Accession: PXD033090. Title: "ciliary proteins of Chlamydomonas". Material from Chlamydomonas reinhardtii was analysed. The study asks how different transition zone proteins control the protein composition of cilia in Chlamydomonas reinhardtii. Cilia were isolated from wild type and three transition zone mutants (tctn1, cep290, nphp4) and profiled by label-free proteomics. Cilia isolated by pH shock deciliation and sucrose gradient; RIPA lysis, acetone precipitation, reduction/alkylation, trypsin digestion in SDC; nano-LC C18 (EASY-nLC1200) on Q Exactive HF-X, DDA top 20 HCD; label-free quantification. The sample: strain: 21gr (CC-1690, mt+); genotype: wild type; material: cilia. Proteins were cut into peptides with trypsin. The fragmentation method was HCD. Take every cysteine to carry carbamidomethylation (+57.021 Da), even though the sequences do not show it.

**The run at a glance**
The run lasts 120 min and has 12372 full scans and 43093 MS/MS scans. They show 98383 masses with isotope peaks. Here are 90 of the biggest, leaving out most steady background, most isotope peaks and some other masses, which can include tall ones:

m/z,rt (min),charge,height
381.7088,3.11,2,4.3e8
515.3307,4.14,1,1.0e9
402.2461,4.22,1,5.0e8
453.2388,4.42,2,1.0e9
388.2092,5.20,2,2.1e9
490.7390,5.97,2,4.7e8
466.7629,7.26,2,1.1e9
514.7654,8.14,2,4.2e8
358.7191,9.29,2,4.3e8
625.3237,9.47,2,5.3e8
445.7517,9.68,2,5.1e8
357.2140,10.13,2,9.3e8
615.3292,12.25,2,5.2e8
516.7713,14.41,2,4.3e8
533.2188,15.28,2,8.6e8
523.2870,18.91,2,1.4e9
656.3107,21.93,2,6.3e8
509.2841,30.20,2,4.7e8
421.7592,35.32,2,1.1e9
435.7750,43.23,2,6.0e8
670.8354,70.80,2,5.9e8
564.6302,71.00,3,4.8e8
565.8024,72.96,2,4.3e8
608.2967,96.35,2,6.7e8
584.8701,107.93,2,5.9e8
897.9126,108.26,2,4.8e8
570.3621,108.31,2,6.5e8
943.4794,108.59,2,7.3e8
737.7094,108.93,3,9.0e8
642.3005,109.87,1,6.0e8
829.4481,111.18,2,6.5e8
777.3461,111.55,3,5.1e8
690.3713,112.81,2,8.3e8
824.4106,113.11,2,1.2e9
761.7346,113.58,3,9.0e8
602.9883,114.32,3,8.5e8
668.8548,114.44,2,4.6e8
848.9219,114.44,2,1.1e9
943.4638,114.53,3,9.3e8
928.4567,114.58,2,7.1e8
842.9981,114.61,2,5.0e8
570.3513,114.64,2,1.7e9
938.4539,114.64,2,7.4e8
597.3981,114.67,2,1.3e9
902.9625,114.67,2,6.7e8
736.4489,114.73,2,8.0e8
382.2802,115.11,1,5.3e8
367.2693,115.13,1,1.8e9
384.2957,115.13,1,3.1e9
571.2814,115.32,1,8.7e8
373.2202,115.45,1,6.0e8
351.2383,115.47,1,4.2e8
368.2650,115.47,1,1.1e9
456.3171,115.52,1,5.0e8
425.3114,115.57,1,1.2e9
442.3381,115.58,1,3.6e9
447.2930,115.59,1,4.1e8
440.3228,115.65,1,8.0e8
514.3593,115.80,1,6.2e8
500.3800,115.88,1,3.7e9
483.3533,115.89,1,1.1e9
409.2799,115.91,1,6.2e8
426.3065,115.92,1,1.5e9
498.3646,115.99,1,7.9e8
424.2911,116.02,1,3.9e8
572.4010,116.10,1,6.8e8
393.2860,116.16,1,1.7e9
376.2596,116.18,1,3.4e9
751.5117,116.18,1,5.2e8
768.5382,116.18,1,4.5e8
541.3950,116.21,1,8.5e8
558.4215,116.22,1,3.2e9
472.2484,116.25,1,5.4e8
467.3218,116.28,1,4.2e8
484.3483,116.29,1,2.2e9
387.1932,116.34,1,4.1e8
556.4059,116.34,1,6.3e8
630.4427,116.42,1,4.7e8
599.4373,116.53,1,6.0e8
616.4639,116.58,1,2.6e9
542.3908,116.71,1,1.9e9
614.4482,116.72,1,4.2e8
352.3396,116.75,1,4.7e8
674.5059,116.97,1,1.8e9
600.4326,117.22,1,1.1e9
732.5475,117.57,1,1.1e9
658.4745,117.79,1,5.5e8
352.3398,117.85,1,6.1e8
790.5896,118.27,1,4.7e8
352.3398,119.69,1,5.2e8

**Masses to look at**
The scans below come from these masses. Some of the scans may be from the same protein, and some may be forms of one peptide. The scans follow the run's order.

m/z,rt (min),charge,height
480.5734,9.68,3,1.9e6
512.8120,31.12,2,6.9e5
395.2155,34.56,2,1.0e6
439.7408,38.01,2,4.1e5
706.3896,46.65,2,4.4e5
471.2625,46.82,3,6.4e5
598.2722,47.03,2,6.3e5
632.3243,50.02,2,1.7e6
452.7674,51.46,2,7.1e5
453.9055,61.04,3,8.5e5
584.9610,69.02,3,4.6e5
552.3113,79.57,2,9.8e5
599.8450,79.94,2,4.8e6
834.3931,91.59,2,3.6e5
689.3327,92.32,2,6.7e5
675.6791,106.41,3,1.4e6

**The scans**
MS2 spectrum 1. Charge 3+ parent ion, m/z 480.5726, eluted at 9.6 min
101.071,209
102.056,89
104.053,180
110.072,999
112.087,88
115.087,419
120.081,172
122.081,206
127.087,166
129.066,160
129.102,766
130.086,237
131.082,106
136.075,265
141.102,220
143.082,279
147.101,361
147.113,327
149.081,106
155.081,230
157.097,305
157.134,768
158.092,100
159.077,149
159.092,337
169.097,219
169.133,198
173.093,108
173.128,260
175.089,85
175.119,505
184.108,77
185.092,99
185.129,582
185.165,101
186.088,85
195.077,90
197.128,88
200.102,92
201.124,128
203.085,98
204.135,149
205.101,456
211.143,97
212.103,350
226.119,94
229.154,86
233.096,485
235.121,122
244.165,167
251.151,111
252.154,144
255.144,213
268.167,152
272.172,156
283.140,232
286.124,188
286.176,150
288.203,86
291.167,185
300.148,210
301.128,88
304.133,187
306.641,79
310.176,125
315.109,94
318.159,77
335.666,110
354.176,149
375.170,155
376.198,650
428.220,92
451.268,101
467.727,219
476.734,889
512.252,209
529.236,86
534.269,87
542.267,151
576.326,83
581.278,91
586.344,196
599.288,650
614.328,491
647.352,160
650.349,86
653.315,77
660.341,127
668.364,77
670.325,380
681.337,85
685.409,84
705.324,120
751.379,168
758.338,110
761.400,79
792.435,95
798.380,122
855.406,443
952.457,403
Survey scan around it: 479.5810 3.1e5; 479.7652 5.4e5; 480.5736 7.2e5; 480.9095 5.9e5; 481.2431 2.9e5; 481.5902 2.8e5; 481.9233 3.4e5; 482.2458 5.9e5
Matched peaks:
147.11 → y1
204.14 → y2
291.17 → y3
428.22 → y4
542.27 → y6
599.29 → y7
300.15 → y7²⁺
670.33 → y8
335.67 → y8²⁺
798.38 → y10
855.41 → y11
952.46 → y12
476.73 → y12²⁺
512.25 → y13²⁺
185.13 → b2
286.18 → b3
129.10 → y1-H2O
130.09 → y1-NH3
581.28 → y7-H2O
467.73 → y12-H2O²⁺
268.17 → b3-H2O
681.34 → b8-H2O
157.13 → a2
186.09 → internal GGA
200.10 → internal GAA
212.10 → internal PGG
226.12 → internal APG
283.14 → internal APGG
286.12 → internal ATM-H2O
304.13 → internal ATM
354.18 → internal PGGAA
375.17 → internal ATMA
104.05 → immonium M
110.07 → immonium H
Interpretation: LATMAPGGAAGGGHSGK (99%)
Protein: Nephrocystin 3-like N-terminal domain-containing protein (CHLRE_13g563700v5, A0A2K3CZ61)

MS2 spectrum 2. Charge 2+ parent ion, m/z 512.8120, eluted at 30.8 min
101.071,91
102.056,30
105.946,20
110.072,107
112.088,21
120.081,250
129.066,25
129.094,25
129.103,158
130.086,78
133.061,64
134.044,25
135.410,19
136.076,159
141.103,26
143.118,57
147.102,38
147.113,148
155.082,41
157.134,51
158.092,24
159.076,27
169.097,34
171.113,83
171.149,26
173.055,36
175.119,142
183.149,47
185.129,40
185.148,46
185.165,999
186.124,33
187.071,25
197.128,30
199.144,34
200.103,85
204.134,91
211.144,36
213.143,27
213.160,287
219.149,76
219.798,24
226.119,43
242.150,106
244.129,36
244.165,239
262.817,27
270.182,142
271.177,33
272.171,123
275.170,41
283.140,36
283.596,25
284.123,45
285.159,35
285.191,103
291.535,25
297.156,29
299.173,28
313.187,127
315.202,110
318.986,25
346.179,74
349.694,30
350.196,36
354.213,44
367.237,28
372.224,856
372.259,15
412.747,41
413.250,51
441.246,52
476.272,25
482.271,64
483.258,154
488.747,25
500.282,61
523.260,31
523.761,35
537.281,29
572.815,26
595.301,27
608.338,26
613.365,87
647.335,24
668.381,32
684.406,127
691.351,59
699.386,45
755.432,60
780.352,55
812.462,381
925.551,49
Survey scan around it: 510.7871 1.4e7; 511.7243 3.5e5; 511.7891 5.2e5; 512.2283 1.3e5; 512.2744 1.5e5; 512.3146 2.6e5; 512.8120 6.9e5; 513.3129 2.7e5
Matched peaks:
147.11 → y1
204.13 → y2
275.17 → y3
372.22 → y4
500.28 → y5
613.37 → y6
684.41 → y7
755.43 → y8
812.46 → y9
925.55 → y10
213.16 → b2
270.18 → b3
129.10 → y1-H2O
130.09 → y1-NH3
186.12 → y2-H2O
354.21 → y4-H2O
483.26 → y5-NH3
185.17 → a2
129.07 → internal GA
141.10 → internal PA-CO
143.12 → internal LG-CO
157.13 → internal AI-CO
169.10 → internal PA
171.11 → internal LG
185.13 → internal AI
200.10 → internal GAA
226.12 → internal QP
242.15 → internal IQ
297.16 → internal QPA
313.19 → internal AIQ
101.07 → immonium Q
Interpretation: VLGAAIQPAGK (99%)
Protein: Nephrocystin 3-like N-terminal domain-containing protein (CHLRE_13g563700v5, A0A2K3CZ61)

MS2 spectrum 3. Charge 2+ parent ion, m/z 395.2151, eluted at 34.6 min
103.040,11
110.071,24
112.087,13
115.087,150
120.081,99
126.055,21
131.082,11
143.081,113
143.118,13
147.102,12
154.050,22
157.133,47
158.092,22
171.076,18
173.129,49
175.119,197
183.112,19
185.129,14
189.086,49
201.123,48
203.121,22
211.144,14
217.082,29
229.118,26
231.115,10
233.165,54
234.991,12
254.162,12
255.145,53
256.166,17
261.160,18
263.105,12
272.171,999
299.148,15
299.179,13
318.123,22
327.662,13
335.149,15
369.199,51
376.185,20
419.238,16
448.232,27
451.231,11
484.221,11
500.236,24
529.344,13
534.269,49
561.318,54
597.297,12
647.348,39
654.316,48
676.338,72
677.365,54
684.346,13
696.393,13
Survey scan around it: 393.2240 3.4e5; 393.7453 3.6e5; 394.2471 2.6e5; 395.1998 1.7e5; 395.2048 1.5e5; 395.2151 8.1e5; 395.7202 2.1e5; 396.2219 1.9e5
Matched peaks:
175.12 → y1
272.17 → y2
534.27 → y4
647.35 → y5
143.08 → b2
256.17 → b3
158.09 → y1-NH3
254.16 → y2-H2O
255.15 → y2-NH3
597.30 → b6-H2O
115.09 → a2
157.13 → internal AL-CO
185.13 → internal AL
233.17 → internal LF-CO
261.16 → internal LF
263.11 → internal FD
376.19 → internal LFD
112.09 → immonium R-NH3
120.08 → immonium F
Interpretation: AALFDPR (80%)
Protein: Nephrocystin 3-like N-terminal domain-containing protein (CHLRE_13g563700v5, A0A2K3CZ61), if the peptide is right

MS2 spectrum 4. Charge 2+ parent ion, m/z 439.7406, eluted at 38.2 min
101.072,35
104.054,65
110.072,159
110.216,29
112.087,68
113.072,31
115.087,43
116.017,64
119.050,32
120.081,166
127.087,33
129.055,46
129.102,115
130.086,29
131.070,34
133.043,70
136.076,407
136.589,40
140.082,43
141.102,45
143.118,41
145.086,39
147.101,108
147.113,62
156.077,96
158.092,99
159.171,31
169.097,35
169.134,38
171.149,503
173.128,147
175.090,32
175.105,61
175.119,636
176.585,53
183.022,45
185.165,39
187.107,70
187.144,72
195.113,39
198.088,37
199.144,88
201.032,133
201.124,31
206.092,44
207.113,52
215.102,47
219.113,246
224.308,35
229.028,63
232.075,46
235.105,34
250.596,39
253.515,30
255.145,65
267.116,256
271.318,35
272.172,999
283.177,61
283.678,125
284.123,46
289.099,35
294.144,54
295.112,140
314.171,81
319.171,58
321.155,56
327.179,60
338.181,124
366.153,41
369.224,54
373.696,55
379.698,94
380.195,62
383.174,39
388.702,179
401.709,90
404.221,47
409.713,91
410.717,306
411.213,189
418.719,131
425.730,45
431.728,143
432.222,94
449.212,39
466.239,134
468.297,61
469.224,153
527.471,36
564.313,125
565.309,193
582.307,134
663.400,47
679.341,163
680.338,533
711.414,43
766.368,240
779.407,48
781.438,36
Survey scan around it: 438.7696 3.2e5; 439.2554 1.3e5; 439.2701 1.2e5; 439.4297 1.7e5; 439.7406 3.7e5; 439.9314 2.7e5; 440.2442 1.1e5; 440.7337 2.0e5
Matched peaks:
175.12 → y1
319.17 → y3
466.24 → y4
565.31 → y5
680.34 → y6
779.41 → y7
199.14 → b2
314.17 → b3
158.09 → y1-NH3
449.21 → y4-NH3
171.15 → a2
112.09 → immonium R-NH3
120.08 → immonium F
Interpretation: VVDVFSGR (99%)
Protein: Nephrocystin 3-like N-terminal domain-containing protein (CHLRE_13g563700v5, A0A2K3CZ61)

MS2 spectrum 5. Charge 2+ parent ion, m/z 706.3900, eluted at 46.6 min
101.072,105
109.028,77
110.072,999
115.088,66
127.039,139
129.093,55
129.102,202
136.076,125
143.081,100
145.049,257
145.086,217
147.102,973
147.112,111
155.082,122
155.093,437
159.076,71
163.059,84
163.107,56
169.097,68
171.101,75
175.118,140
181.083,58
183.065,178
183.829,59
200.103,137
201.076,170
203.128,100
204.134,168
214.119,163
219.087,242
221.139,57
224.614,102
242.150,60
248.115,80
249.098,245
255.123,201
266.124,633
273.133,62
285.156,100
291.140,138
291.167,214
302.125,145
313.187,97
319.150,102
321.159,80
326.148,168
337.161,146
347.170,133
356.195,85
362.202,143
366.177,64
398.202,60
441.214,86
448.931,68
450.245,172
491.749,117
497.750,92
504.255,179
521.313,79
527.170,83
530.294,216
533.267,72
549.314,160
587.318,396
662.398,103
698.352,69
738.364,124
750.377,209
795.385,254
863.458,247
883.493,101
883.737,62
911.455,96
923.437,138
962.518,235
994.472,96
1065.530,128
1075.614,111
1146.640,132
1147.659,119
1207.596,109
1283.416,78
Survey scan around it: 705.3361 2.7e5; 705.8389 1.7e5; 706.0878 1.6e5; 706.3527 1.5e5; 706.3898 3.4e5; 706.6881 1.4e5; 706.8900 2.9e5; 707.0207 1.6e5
Matched peaks:
147.11 → y1
204.13 → y2
291.17 → y3
362.20 → y4
530.29 → y6
587.32 → y7
750.38 → y8
863.46 → y9
962.52 → y10
1075.61 → y11
1146.64 → y12
266.12 → b2
337.16 → b3
450.25 → b4
549.31 → b5
662.40 → b6
129.10 → y1-H2O
285.16 → y7-H2O²⁺
248.12 → b2-H2O
249.10 → b2-NH3
319.15 → b3-H2O
313.19 → internal QAL
101.07 → immonium Q
110.07 → immonium H
136.08 → immonium Y
Interpretation: HQALVLYGPAASGK (99%)
Protein: Nephrocystin 3-like N-terminal domain-containing protein (CHLRE_13g563700v5, A0A2K3CZ61)

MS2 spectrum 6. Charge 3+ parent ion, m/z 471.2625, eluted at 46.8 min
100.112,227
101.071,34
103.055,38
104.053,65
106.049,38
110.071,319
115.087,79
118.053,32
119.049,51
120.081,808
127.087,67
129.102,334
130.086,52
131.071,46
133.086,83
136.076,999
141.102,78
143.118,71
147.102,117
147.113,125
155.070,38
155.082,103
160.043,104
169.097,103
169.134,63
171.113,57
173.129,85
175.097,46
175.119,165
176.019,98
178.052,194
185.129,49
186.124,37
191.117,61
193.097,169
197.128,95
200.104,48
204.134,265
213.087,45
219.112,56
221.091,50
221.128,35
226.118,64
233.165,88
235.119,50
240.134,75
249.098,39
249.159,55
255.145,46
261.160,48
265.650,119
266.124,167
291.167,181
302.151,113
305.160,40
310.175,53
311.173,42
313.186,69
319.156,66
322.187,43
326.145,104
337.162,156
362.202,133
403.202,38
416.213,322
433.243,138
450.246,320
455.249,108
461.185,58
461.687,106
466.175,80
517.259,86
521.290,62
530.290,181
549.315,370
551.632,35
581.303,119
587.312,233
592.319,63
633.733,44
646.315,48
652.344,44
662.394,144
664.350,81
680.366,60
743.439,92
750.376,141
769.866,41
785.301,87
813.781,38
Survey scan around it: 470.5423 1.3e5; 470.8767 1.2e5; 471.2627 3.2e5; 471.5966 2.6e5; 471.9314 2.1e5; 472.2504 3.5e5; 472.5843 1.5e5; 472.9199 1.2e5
The same neutral mass as scan 5, at another charge and at about the same time. Recurring here: that scan's b6, y1, y2, y3, y4, y6, y7 and y8.
Matched peaks:
147.11 → y1
204.13 → y2
291.17 → y3
362.20 → y4
433.24 → y5
530.29 → y6
265.65 → y6²⁺
587.31 → y7
750.38 → y8
266.12 → b2
337.16 → b3
450.25 → b4
549.32 → b5
662.39 → b6
129.10 → y1-H2O
130.09 → y1-NH3
186.12 → y2-H2O
416.21 → y5-NH3
249.10 → b2-NH3
319.16 → b3-H2O
127.09 → internal GP-CO
141.10 → internal PA-CO
155.08 → internal GP
169.10 → internal PA
185.13 → internal AL
193.10 → internal YG-CO
200.10 → internal QA
221.09 → internal YG
226.12 → internal GPA
240.13 → internal PAA
313.19 → internal QAL
101.07 → immonium Q
110.07 → immonium H
136.08 → immonium Y
Interpretation: HQALVLYGPAASGK (99%)
Protein: Nephrocystin 3-like N-terminal domain-containing protein (CHLRE_13g563700v5, A0A2K3CZ61)

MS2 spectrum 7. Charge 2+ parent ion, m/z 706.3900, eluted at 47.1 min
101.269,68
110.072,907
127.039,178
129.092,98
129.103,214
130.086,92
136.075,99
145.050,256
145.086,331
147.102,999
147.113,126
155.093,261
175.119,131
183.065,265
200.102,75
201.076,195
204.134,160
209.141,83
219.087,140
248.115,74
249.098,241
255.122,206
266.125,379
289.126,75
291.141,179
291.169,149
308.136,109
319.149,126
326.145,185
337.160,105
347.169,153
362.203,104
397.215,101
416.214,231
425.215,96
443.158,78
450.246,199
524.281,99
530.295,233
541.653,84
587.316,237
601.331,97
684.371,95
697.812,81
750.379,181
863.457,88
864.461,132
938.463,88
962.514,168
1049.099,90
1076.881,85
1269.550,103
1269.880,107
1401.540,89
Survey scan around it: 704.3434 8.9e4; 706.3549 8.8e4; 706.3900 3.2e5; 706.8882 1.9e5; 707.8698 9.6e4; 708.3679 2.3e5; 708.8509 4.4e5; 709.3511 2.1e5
The same precursor as scan 5. Recurring here: that scan's y1, y2, y3, y4, y6, y7, y8 and y9.
Matched peaks:
147.11 → y1
204.13 → y2
291.17 → y3
362.20 → y4
530.30 → y6
587.32 → y7
750.38 → y8
863.46 → y9
266.13 → b2
337.16 → b3
450.25 → b4
129.10 → y1-H2O
130.09 → y1-NH3
416.21 → y5-NH3
248.12 → b2-H2O
249.10 → b2-NH3
319.15 → b3-H2O
200.10 → internal QA
110.07 → immonium H
136.08 → immonium Y
Interpretation: HQALVLYGPAASGK (99%)
Protein: Nephrocystin 3-like N-terminal domain-containing protein (CHLRE_13g563700v5, A0A2K3CZ61)

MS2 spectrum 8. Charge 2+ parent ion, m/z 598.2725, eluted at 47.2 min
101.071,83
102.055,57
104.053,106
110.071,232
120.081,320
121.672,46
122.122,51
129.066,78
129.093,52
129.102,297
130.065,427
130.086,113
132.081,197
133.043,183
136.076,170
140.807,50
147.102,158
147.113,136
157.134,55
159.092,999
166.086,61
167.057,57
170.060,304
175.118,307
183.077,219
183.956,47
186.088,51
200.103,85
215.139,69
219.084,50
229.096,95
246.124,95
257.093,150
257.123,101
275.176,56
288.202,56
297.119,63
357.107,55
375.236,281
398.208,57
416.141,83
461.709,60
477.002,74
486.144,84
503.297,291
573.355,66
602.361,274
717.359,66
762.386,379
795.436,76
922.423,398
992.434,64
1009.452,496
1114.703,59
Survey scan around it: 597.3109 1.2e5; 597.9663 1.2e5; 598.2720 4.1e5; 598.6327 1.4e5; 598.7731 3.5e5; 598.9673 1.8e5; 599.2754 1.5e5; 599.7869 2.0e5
Matched peaks:
175.12 → y1
288.20 → y2
375.24 → y3
503.30 → y4
602.36 → y5
762.39 → y6
922.42 → y7
461.71 → y7²⁺
1009.45 → y8
992.43 → y8-NH3
416.14 → b3-H2O
246.12 → a2
101.07 → immonium Q
133.04 → immonium C(cam)
159.09 → immonium W
Interpretation: WSCCVQSLR (99%)
Protein: Nephrocystin 3-like N-terminal domain-containing protein (CHLRE_13g563700v5, A0A2K3CZ61)

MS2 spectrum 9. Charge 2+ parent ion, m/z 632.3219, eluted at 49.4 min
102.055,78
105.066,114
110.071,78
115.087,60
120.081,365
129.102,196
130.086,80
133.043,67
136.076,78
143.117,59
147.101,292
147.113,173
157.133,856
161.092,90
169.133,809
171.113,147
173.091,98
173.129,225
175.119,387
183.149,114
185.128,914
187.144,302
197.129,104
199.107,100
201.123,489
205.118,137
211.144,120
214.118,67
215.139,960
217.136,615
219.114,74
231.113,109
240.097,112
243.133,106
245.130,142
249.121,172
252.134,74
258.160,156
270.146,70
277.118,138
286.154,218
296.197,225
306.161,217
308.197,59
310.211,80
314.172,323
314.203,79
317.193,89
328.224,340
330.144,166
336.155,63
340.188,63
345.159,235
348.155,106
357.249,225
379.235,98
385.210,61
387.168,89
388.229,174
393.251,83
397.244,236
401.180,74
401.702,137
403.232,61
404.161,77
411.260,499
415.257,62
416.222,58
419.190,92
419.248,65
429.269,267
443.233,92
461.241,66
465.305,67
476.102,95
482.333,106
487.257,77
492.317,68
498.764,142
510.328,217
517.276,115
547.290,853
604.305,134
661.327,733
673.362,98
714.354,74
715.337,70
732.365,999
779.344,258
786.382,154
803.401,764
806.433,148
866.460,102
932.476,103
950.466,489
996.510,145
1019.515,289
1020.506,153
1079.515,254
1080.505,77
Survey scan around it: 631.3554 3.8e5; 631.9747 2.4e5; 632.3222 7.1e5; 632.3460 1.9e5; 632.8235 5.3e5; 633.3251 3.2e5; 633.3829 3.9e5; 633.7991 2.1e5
Matched peaks:
175.12 → y1
317.19 → y3
388.23 → y4
517.28 → y5
604.31 → y6
661.33 → y7
732.37 → y8
803.40 → y9
950.47 → y10
1079.52 → y11
185.13 → b2
314.17 → b3
461.24 → b4
714.35 → y8-H2O
715.34 → y8-NH3
786.38 → y9-NH3
443.23 → b4-H2O
157.13 → a2
214.12 → internal AAA
330.14 → internal EFA-H2O
348.16 → internal EFA
419.19 → internal EFAA
102.06 → immonium E
120.08 → immonium F
Interpretation: ALEFAAGSEAAAR (99%)
Protein: Nephrocystin 3-like N-terminal domain-containing protein (CHLRE_13g563700v5, A0A2K3CZ61)

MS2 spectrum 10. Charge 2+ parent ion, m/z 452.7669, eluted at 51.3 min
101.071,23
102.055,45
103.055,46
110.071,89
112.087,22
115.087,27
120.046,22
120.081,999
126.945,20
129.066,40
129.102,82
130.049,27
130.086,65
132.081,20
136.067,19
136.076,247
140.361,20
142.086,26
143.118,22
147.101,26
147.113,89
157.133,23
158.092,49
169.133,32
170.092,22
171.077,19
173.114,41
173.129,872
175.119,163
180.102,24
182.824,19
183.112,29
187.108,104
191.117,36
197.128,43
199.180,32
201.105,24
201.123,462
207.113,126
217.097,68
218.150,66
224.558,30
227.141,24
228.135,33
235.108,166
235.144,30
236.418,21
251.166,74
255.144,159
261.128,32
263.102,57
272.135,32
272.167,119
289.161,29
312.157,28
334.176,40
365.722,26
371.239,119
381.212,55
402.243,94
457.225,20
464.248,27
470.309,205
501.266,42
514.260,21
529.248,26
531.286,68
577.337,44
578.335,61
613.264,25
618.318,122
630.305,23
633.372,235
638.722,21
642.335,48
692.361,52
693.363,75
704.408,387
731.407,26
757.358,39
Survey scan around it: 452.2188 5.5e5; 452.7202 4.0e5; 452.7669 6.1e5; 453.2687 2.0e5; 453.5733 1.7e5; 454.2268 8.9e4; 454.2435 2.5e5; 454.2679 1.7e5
Matched peaks:
175.12 → y1
371.24 → y3
470.31 → y4
704.41 → y6
201.12 → b2
158.09 → y1-NH3
255.14 → y2-NH3
183.11 → b2-H2O
173.13 → a2
169.13 → internal VP-CO
197.13 → internal VP
207.11 → internal AY-CO
235.11 → internal AY
334.18 → internal AYV
112.09 → immonium R-NH3
136.08 → immonium Y
Interpretation: SLAYVVPR (99%)
Protein: Nephrocystin 3-like N-terminal domain-containing protein (CHLRE_13g563700v5, A0A2K3CZ61)

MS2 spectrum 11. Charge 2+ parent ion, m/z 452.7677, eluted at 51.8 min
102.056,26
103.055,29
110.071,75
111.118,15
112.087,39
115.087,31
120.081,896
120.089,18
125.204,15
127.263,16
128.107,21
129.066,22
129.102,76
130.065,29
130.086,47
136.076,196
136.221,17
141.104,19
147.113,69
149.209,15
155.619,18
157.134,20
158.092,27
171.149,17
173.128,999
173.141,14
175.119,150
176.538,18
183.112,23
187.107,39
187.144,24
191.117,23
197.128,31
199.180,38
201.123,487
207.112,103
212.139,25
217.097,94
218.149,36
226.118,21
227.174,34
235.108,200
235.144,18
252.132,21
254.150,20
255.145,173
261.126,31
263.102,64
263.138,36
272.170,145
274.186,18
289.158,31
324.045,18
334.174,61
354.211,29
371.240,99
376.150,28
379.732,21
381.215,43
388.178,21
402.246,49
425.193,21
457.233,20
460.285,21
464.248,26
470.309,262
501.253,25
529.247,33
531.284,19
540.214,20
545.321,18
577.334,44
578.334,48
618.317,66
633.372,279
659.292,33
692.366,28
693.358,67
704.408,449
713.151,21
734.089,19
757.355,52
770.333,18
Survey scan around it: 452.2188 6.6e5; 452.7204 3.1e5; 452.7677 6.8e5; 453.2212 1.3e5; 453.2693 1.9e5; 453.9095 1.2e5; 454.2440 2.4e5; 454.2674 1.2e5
Same precursor as scan 10. Shared peaks include that scan's b2, y1, y3, y4 and y6.
Matched peaks:
175.12 → y1
272.17 → y2
371.24 → y3
470.31 → y4
704.41 → y6
201.12 → b2
158.09 → y1-NH3
255.15 → y2-NH3
354.21 → y3-NH3
183.11 → b2-H2O
254.15 → b3-H2O
173.13 → a2
197.13 → internal VP
207.11 → internal AY-CO
235.11 → internal AY
235.14 → internal YV-CO
263.14 → internal YV
334.17 → internal AYV
112.09 → immonium R-NH3
136.08 → immonium Y
Interpretation: SLAYVVPR (99%)
Protein: Nephrocystin 3-like N-terminal domain-containing protein (CHLRE_13g563700v5, A0A2K3CZ61)

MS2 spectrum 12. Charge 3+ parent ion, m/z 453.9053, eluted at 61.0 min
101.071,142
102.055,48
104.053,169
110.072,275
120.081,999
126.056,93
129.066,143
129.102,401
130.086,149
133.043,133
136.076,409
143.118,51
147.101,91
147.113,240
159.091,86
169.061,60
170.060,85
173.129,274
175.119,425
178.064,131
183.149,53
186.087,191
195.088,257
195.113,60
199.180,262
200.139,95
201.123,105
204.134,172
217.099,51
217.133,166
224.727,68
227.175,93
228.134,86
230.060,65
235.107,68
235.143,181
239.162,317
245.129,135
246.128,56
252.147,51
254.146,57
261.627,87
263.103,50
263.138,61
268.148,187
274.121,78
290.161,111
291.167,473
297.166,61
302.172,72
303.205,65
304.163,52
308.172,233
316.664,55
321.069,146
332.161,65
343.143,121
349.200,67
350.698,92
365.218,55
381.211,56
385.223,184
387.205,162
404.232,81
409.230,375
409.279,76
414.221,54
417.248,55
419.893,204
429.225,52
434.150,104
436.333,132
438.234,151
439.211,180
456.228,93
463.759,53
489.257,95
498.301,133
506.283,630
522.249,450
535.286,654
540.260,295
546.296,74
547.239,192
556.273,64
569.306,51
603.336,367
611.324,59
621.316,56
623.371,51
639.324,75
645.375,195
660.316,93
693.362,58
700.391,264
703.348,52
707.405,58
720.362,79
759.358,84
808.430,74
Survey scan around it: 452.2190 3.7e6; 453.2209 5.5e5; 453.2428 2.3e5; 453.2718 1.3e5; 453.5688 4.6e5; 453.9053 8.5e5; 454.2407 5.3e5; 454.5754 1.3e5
Matched peaks:
175.12 → y1
409.23 → y3
506.28 → y4
603.34 → y5
302.17 → y5²⁺
700.39 → y6
350.70 → y6²⁺
227.18 → b2
387.21 → b3
547.24 → b4
660.32 → b5
489.26 → y4-NH3
245.13 → y4-NH3²⁺
199.18 → a2
429.23 → internal PPPH
434.15 → internal LCC
110.07 → immonium H
133.04 → immonium C(cam)
Interpretation: LLCCLPPPPHR (95%)
Protein: Nephrocystin 3-like N-terminal domain-containing protein (CHLRE_13g563700v5, A0A2K3CZ61)
Probable co-eluting peptide: HGLMTVGQPFSGK/3 at m/z 453.57, with y1 147.11, b2 195.09, y2 204.13, y3 291.17, b3 308.17, y4 438.23, b4 439.21, y5 535.29, b5 540.26, b6 639.32, y7 720.36

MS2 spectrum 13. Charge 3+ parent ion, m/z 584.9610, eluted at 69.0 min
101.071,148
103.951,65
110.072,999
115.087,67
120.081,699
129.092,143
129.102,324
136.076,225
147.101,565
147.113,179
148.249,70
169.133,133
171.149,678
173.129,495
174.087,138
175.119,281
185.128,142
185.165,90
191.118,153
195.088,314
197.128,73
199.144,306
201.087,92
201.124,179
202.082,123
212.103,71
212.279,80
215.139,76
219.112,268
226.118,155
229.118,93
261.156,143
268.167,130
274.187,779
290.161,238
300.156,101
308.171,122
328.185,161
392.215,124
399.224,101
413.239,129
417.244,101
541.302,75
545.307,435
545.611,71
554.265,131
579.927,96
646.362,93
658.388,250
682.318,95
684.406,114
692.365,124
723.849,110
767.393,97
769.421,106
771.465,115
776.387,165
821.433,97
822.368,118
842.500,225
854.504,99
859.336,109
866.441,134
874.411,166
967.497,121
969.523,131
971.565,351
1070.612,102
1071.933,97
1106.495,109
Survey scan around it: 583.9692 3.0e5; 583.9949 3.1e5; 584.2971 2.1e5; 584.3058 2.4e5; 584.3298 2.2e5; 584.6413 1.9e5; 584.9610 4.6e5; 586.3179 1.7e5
Matched peaks:
175.12 → y1
274.19 → y2
822.37 → y7
1106.50 → y9
195.09 → b2
308.17 → b3
646.36 → b7
392.22 → b8²⁺
290.16 → b3-H2O
268.17 → internal GLP
110.07 → immonium H
120.08 → immonium F
Interpretation: HGLPVAAHFCSVSDVR with an M+1 precursor (70%)
Protein: Nephrocystin 3-like N-terminal domain-containing protein (CHLRE_13g563700v5, A0A2K3CZ61), if the peptide is right

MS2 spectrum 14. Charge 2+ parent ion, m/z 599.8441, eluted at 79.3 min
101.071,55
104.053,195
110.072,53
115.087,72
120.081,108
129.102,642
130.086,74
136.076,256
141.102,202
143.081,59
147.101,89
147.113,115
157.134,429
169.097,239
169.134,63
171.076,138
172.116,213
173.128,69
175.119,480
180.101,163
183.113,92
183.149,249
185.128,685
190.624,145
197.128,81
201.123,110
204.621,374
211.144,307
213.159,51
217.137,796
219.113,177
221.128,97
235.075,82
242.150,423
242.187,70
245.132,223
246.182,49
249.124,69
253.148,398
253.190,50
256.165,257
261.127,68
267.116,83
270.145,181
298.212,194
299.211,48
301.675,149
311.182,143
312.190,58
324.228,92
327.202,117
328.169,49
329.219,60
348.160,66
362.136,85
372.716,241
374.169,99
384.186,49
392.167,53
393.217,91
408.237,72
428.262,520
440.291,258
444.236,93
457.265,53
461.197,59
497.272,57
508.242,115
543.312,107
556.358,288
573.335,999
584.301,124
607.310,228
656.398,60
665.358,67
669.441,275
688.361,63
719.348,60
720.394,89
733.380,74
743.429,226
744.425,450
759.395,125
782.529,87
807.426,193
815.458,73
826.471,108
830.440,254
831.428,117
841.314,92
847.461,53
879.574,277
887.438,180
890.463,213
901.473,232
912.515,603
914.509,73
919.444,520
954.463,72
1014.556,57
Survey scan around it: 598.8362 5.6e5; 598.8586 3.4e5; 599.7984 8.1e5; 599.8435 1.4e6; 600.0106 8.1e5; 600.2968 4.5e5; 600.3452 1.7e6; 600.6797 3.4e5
Matched peaks:
175.12 → y1
573.34 → y5
688.36 → y6
759.40 → y7
830.44 → y8
901.47 → y9
1014.56 → y10
185.13 → b2
298.21 → b3
440.29 → b5
157.13 → a2
256.17 → internal ALA
327.20 → internal ALAA
Interpretation: LALAAADPSLTR (99%)
Protein: Nephrocystin 3-like N-terminal domain-containing protein (CHLRE_13g563700v5, A0A2K3CZ61)

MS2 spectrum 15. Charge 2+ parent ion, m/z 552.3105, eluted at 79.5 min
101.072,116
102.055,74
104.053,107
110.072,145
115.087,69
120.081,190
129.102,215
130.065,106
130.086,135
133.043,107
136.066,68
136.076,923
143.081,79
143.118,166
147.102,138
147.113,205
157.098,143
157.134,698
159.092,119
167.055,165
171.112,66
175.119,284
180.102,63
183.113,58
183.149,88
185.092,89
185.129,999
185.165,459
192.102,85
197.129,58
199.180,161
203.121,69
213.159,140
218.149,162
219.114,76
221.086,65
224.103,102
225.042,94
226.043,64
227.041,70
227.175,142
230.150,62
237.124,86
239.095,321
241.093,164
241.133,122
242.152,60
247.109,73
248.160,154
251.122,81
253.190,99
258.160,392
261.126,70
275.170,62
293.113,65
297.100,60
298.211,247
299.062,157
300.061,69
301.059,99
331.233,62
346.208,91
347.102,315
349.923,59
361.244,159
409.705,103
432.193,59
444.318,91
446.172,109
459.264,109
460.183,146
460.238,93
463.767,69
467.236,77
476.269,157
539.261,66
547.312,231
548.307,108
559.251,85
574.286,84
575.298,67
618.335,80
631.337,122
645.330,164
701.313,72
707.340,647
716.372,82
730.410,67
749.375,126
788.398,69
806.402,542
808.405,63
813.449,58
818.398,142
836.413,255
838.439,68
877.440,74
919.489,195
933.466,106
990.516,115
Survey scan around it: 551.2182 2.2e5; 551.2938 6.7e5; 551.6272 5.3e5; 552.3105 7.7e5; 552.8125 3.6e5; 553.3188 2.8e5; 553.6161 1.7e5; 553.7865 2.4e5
Matched peaks:
147.11 → y1
248.16 → y2
361.24 → y3
476.27 → y4
547.31 → y5
707.34 → y6
806.40 → y7
919.49 → y8
990.52 → y9
185.13 → b2
298.21 → b3
129.10 → y1-H2O
130.09 → y1-NH3
230.15 → y2-H2O
788.40 → y7-H2O
838.44 → b8-H2O
157.13 → a2
347.10 → internal CAD
446.17 → internal VCAD
460.18 → internal CADL
133.04 → immonium C(cam)
Interpretation: LAIVCADLTK (99%)
Protein: Nephrocystin 3-like N-terminal domain-containing protein (CHLRE_13g563700v5, A0A2K3CZ61)

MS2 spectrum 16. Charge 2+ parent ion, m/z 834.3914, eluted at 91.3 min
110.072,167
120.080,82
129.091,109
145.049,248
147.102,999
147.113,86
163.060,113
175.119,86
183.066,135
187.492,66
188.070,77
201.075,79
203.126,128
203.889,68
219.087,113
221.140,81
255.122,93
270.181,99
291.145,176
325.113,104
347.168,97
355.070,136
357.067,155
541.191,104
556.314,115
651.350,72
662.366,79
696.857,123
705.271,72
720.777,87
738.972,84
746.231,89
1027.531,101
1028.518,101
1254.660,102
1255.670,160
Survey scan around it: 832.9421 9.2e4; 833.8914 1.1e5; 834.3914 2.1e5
Matched peaks:
175.12 → y1
556.31 → y6
1027.53 → y10
1254.66 → y13
110.07 → immonium H
1255.67 → y13 iso1
Interpretation: DCHGAVGLWDVGGPAR with an M+1 precursor (85%)
Protein: Nephrocystin 3-like N-terminal domain-containing protein (CHLRE_13g563700v5, A0A2K3CZ61)

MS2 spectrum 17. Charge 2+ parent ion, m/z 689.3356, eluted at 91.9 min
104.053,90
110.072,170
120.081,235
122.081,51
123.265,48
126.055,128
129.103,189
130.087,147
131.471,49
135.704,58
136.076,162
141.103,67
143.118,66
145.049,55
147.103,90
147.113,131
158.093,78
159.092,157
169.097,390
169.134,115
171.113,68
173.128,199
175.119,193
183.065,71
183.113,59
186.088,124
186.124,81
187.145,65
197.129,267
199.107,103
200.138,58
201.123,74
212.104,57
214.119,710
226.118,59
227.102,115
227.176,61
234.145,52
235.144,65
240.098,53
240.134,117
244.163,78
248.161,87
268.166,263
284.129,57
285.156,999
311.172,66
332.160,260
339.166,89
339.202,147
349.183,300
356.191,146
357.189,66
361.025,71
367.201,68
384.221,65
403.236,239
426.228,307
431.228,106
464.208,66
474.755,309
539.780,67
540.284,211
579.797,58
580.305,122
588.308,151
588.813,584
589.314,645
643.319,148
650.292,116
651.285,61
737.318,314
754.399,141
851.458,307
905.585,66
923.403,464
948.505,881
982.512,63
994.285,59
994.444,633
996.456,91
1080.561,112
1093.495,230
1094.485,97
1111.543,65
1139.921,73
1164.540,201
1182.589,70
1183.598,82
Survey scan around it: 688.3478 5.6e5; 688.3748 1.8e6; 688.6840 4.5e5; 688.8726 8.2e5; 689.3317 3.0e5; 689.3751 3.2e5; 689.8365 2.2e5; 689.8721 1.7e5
Matched peaks:
175.12 → y1
349.18 → y3
464.21 → y4
650.29 → y5
737.32 → y6
923.40 → y7
994.44 → y8
1093.50 → y9
1164.54 → y10
214.12 → b2
285.16 → b3
384.22 → b4
158.09 → y1-NH3
332.16 → y3-NH3
367.20 → b4-NH3
186.12 → a2
356.19 → internal NAVA
357.19 → internal VAW
159.09 → immonium W
Interpretation: VNAVAWSWDSSR (99%)
Protein: Nephrocystin 3-like N-terminal domain-containing protein (CHLRE_13g563700v5, A0A2K3CZ61)

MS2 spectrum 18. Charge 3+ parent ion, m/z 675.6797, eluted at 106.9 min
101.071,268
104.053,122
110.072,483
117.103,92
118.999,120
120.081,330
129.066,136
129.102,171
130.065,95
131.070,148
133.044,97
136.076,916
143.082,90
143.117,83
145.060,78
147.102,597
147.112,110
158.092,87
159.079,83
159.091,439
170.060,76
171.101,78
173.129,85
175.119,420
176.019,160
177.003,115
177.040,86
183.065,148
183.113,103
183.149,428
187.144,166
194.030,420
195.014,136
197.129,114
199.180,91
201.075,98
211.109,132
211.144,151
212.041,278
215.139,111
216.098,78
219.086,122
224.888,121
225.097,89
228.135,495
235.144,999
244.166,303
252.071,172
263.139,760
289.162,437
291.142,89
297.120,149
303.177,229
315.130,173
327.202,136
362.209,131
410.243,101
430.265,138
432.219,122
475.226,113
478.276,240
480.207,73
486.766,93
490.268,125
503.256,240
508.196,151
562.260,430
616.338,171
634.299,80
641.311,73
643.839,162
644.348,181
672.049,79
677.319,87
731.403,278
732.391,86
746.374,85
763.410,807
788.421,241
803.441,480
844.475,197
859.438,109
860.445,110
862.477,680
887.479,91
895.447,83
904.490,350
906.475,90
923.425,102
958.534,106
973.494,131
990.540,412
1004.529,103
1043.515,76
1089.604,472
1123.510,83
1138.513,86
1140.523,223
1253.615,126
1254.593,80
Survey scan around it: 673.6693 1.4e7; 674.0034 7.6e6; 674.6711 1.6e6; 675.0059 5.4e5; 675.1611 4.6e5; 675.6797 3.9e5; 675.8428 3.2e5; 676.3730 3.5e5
Matched peaks:
175.12 → y1
289.16 → y2
475.23 → y4
562.26 → y5
788.42 → y7
958.53 → y9
129.07 → b2
216.10 → b3
158.09 → y1-NH3
101.07 → a2
110.07 → immonium H
Interpretation: GASSDAALAHNAAVLLSADNR with an M+1 precursor (90%)
Protein: Nephrocystin 3-like N-terminal domain-containing protein (CHLRE_13g563700v5, A0A2K3CZ61)

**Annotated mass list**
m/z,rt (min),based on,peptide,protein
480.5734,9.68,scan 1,LATMAPGGAAGGGHSGK,Nephrocystin 3-like N-terminal domain-containing protein (A0A2K3CZ61)
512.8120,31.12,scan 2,VLGAAIQPAGK,Nephrocystin 3-like N-terminal domain-containing protein (A0A2K3CZ61)
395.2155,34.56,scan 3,AALFDPR (uncertain),"Nephrocystin 3-like N-terminal domain-containing protein (A0A2K3CZ61), if the peptide is right"
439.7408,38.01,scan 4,VVDVFSGR,Nephrocystin 3-like N-terminal domain-containing protein (A0A2K3CZ61)
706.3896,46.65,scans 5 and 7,HQALVLYGPAASGK,Nephrocystin 3-like N-terminal domain-containing protein (A0A2K3CZ61)
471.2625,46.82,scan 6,HQALVLYGPAASGK,Nephrocystin 3-like N-terminal domain-containing protein (A0A2K3CZ61)
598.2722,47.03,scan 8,WSCCVQSLR,Nephrocystin 3-like N-terminal domain-containing protein (A0A2K3CZ61)
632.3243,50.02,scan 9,ALEFAAGSEAAAR,Nephrocystin 3-like N-terminal domain-containing protein (A0A2K3CZ61)
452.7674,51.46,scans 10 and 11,SLAYVVPR,Nephrocystin 3-like N-terminal domain-containing protein (A0A2K3CZ61)
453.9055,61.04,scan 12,LLCCLPPPPHR,Nephrocystin 3-like N-terminal domain-containing protein (A0A2K3CZ61)
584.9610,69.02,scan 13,HGLPVAAHFCSVSDVR with an M+1 precursor (uncertain),"Nephrocystin 3-like N-terminal domain-containing protein (A0A2K3CZ61), if the peptide is right"
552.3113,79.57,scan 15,LAIVCADLTK,Nephrocystin 3-like N-terminal domain-containing protein (A0A2K3CZ61)
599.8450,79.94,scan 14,LALAAADPSLTR,Nephrocystin 3-like N-terminal domain-containing protein (A0A2K3CZ61)
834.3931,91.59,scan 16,DCHGAVGLWDVGGPAR with an M+1 precursor,Nephrocystin 3-like N-terminal domain-containing protein (A0A2K3CZ61)
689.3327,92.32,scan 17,VNAVAWSWDSSR,Nephrocystin 3-like N-terminal domain-containing protein (A0A2K3CZ61)
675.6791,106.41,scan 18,GASSDAALAHNAAVLLSADNR with an M+1 precursor,Nephrocystin 3-like N-terminal domain-containing protein (A0A2K3CZ61)

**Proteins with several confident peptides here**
- Scans 1, 2, 4, 5, 6, 7, 8, 9, 10, 11, 12, 14, 15, 16, 17 and 18: 13 peptides of Nephrocystin 3-like N-terminal domain-containing protein (CHLRE_13g563700v5, A0A2K3CZ61). These scans cover residues 454-467, 696-703, 730-741, 1209-1221, 1308-1316, 1322-1332, 1507-1517, 1822-1831, 1836-1843, 1845-1873, 2122-2137 and 2202-2222 of its 2328 residues. Scans 3 and 13 may belong here too.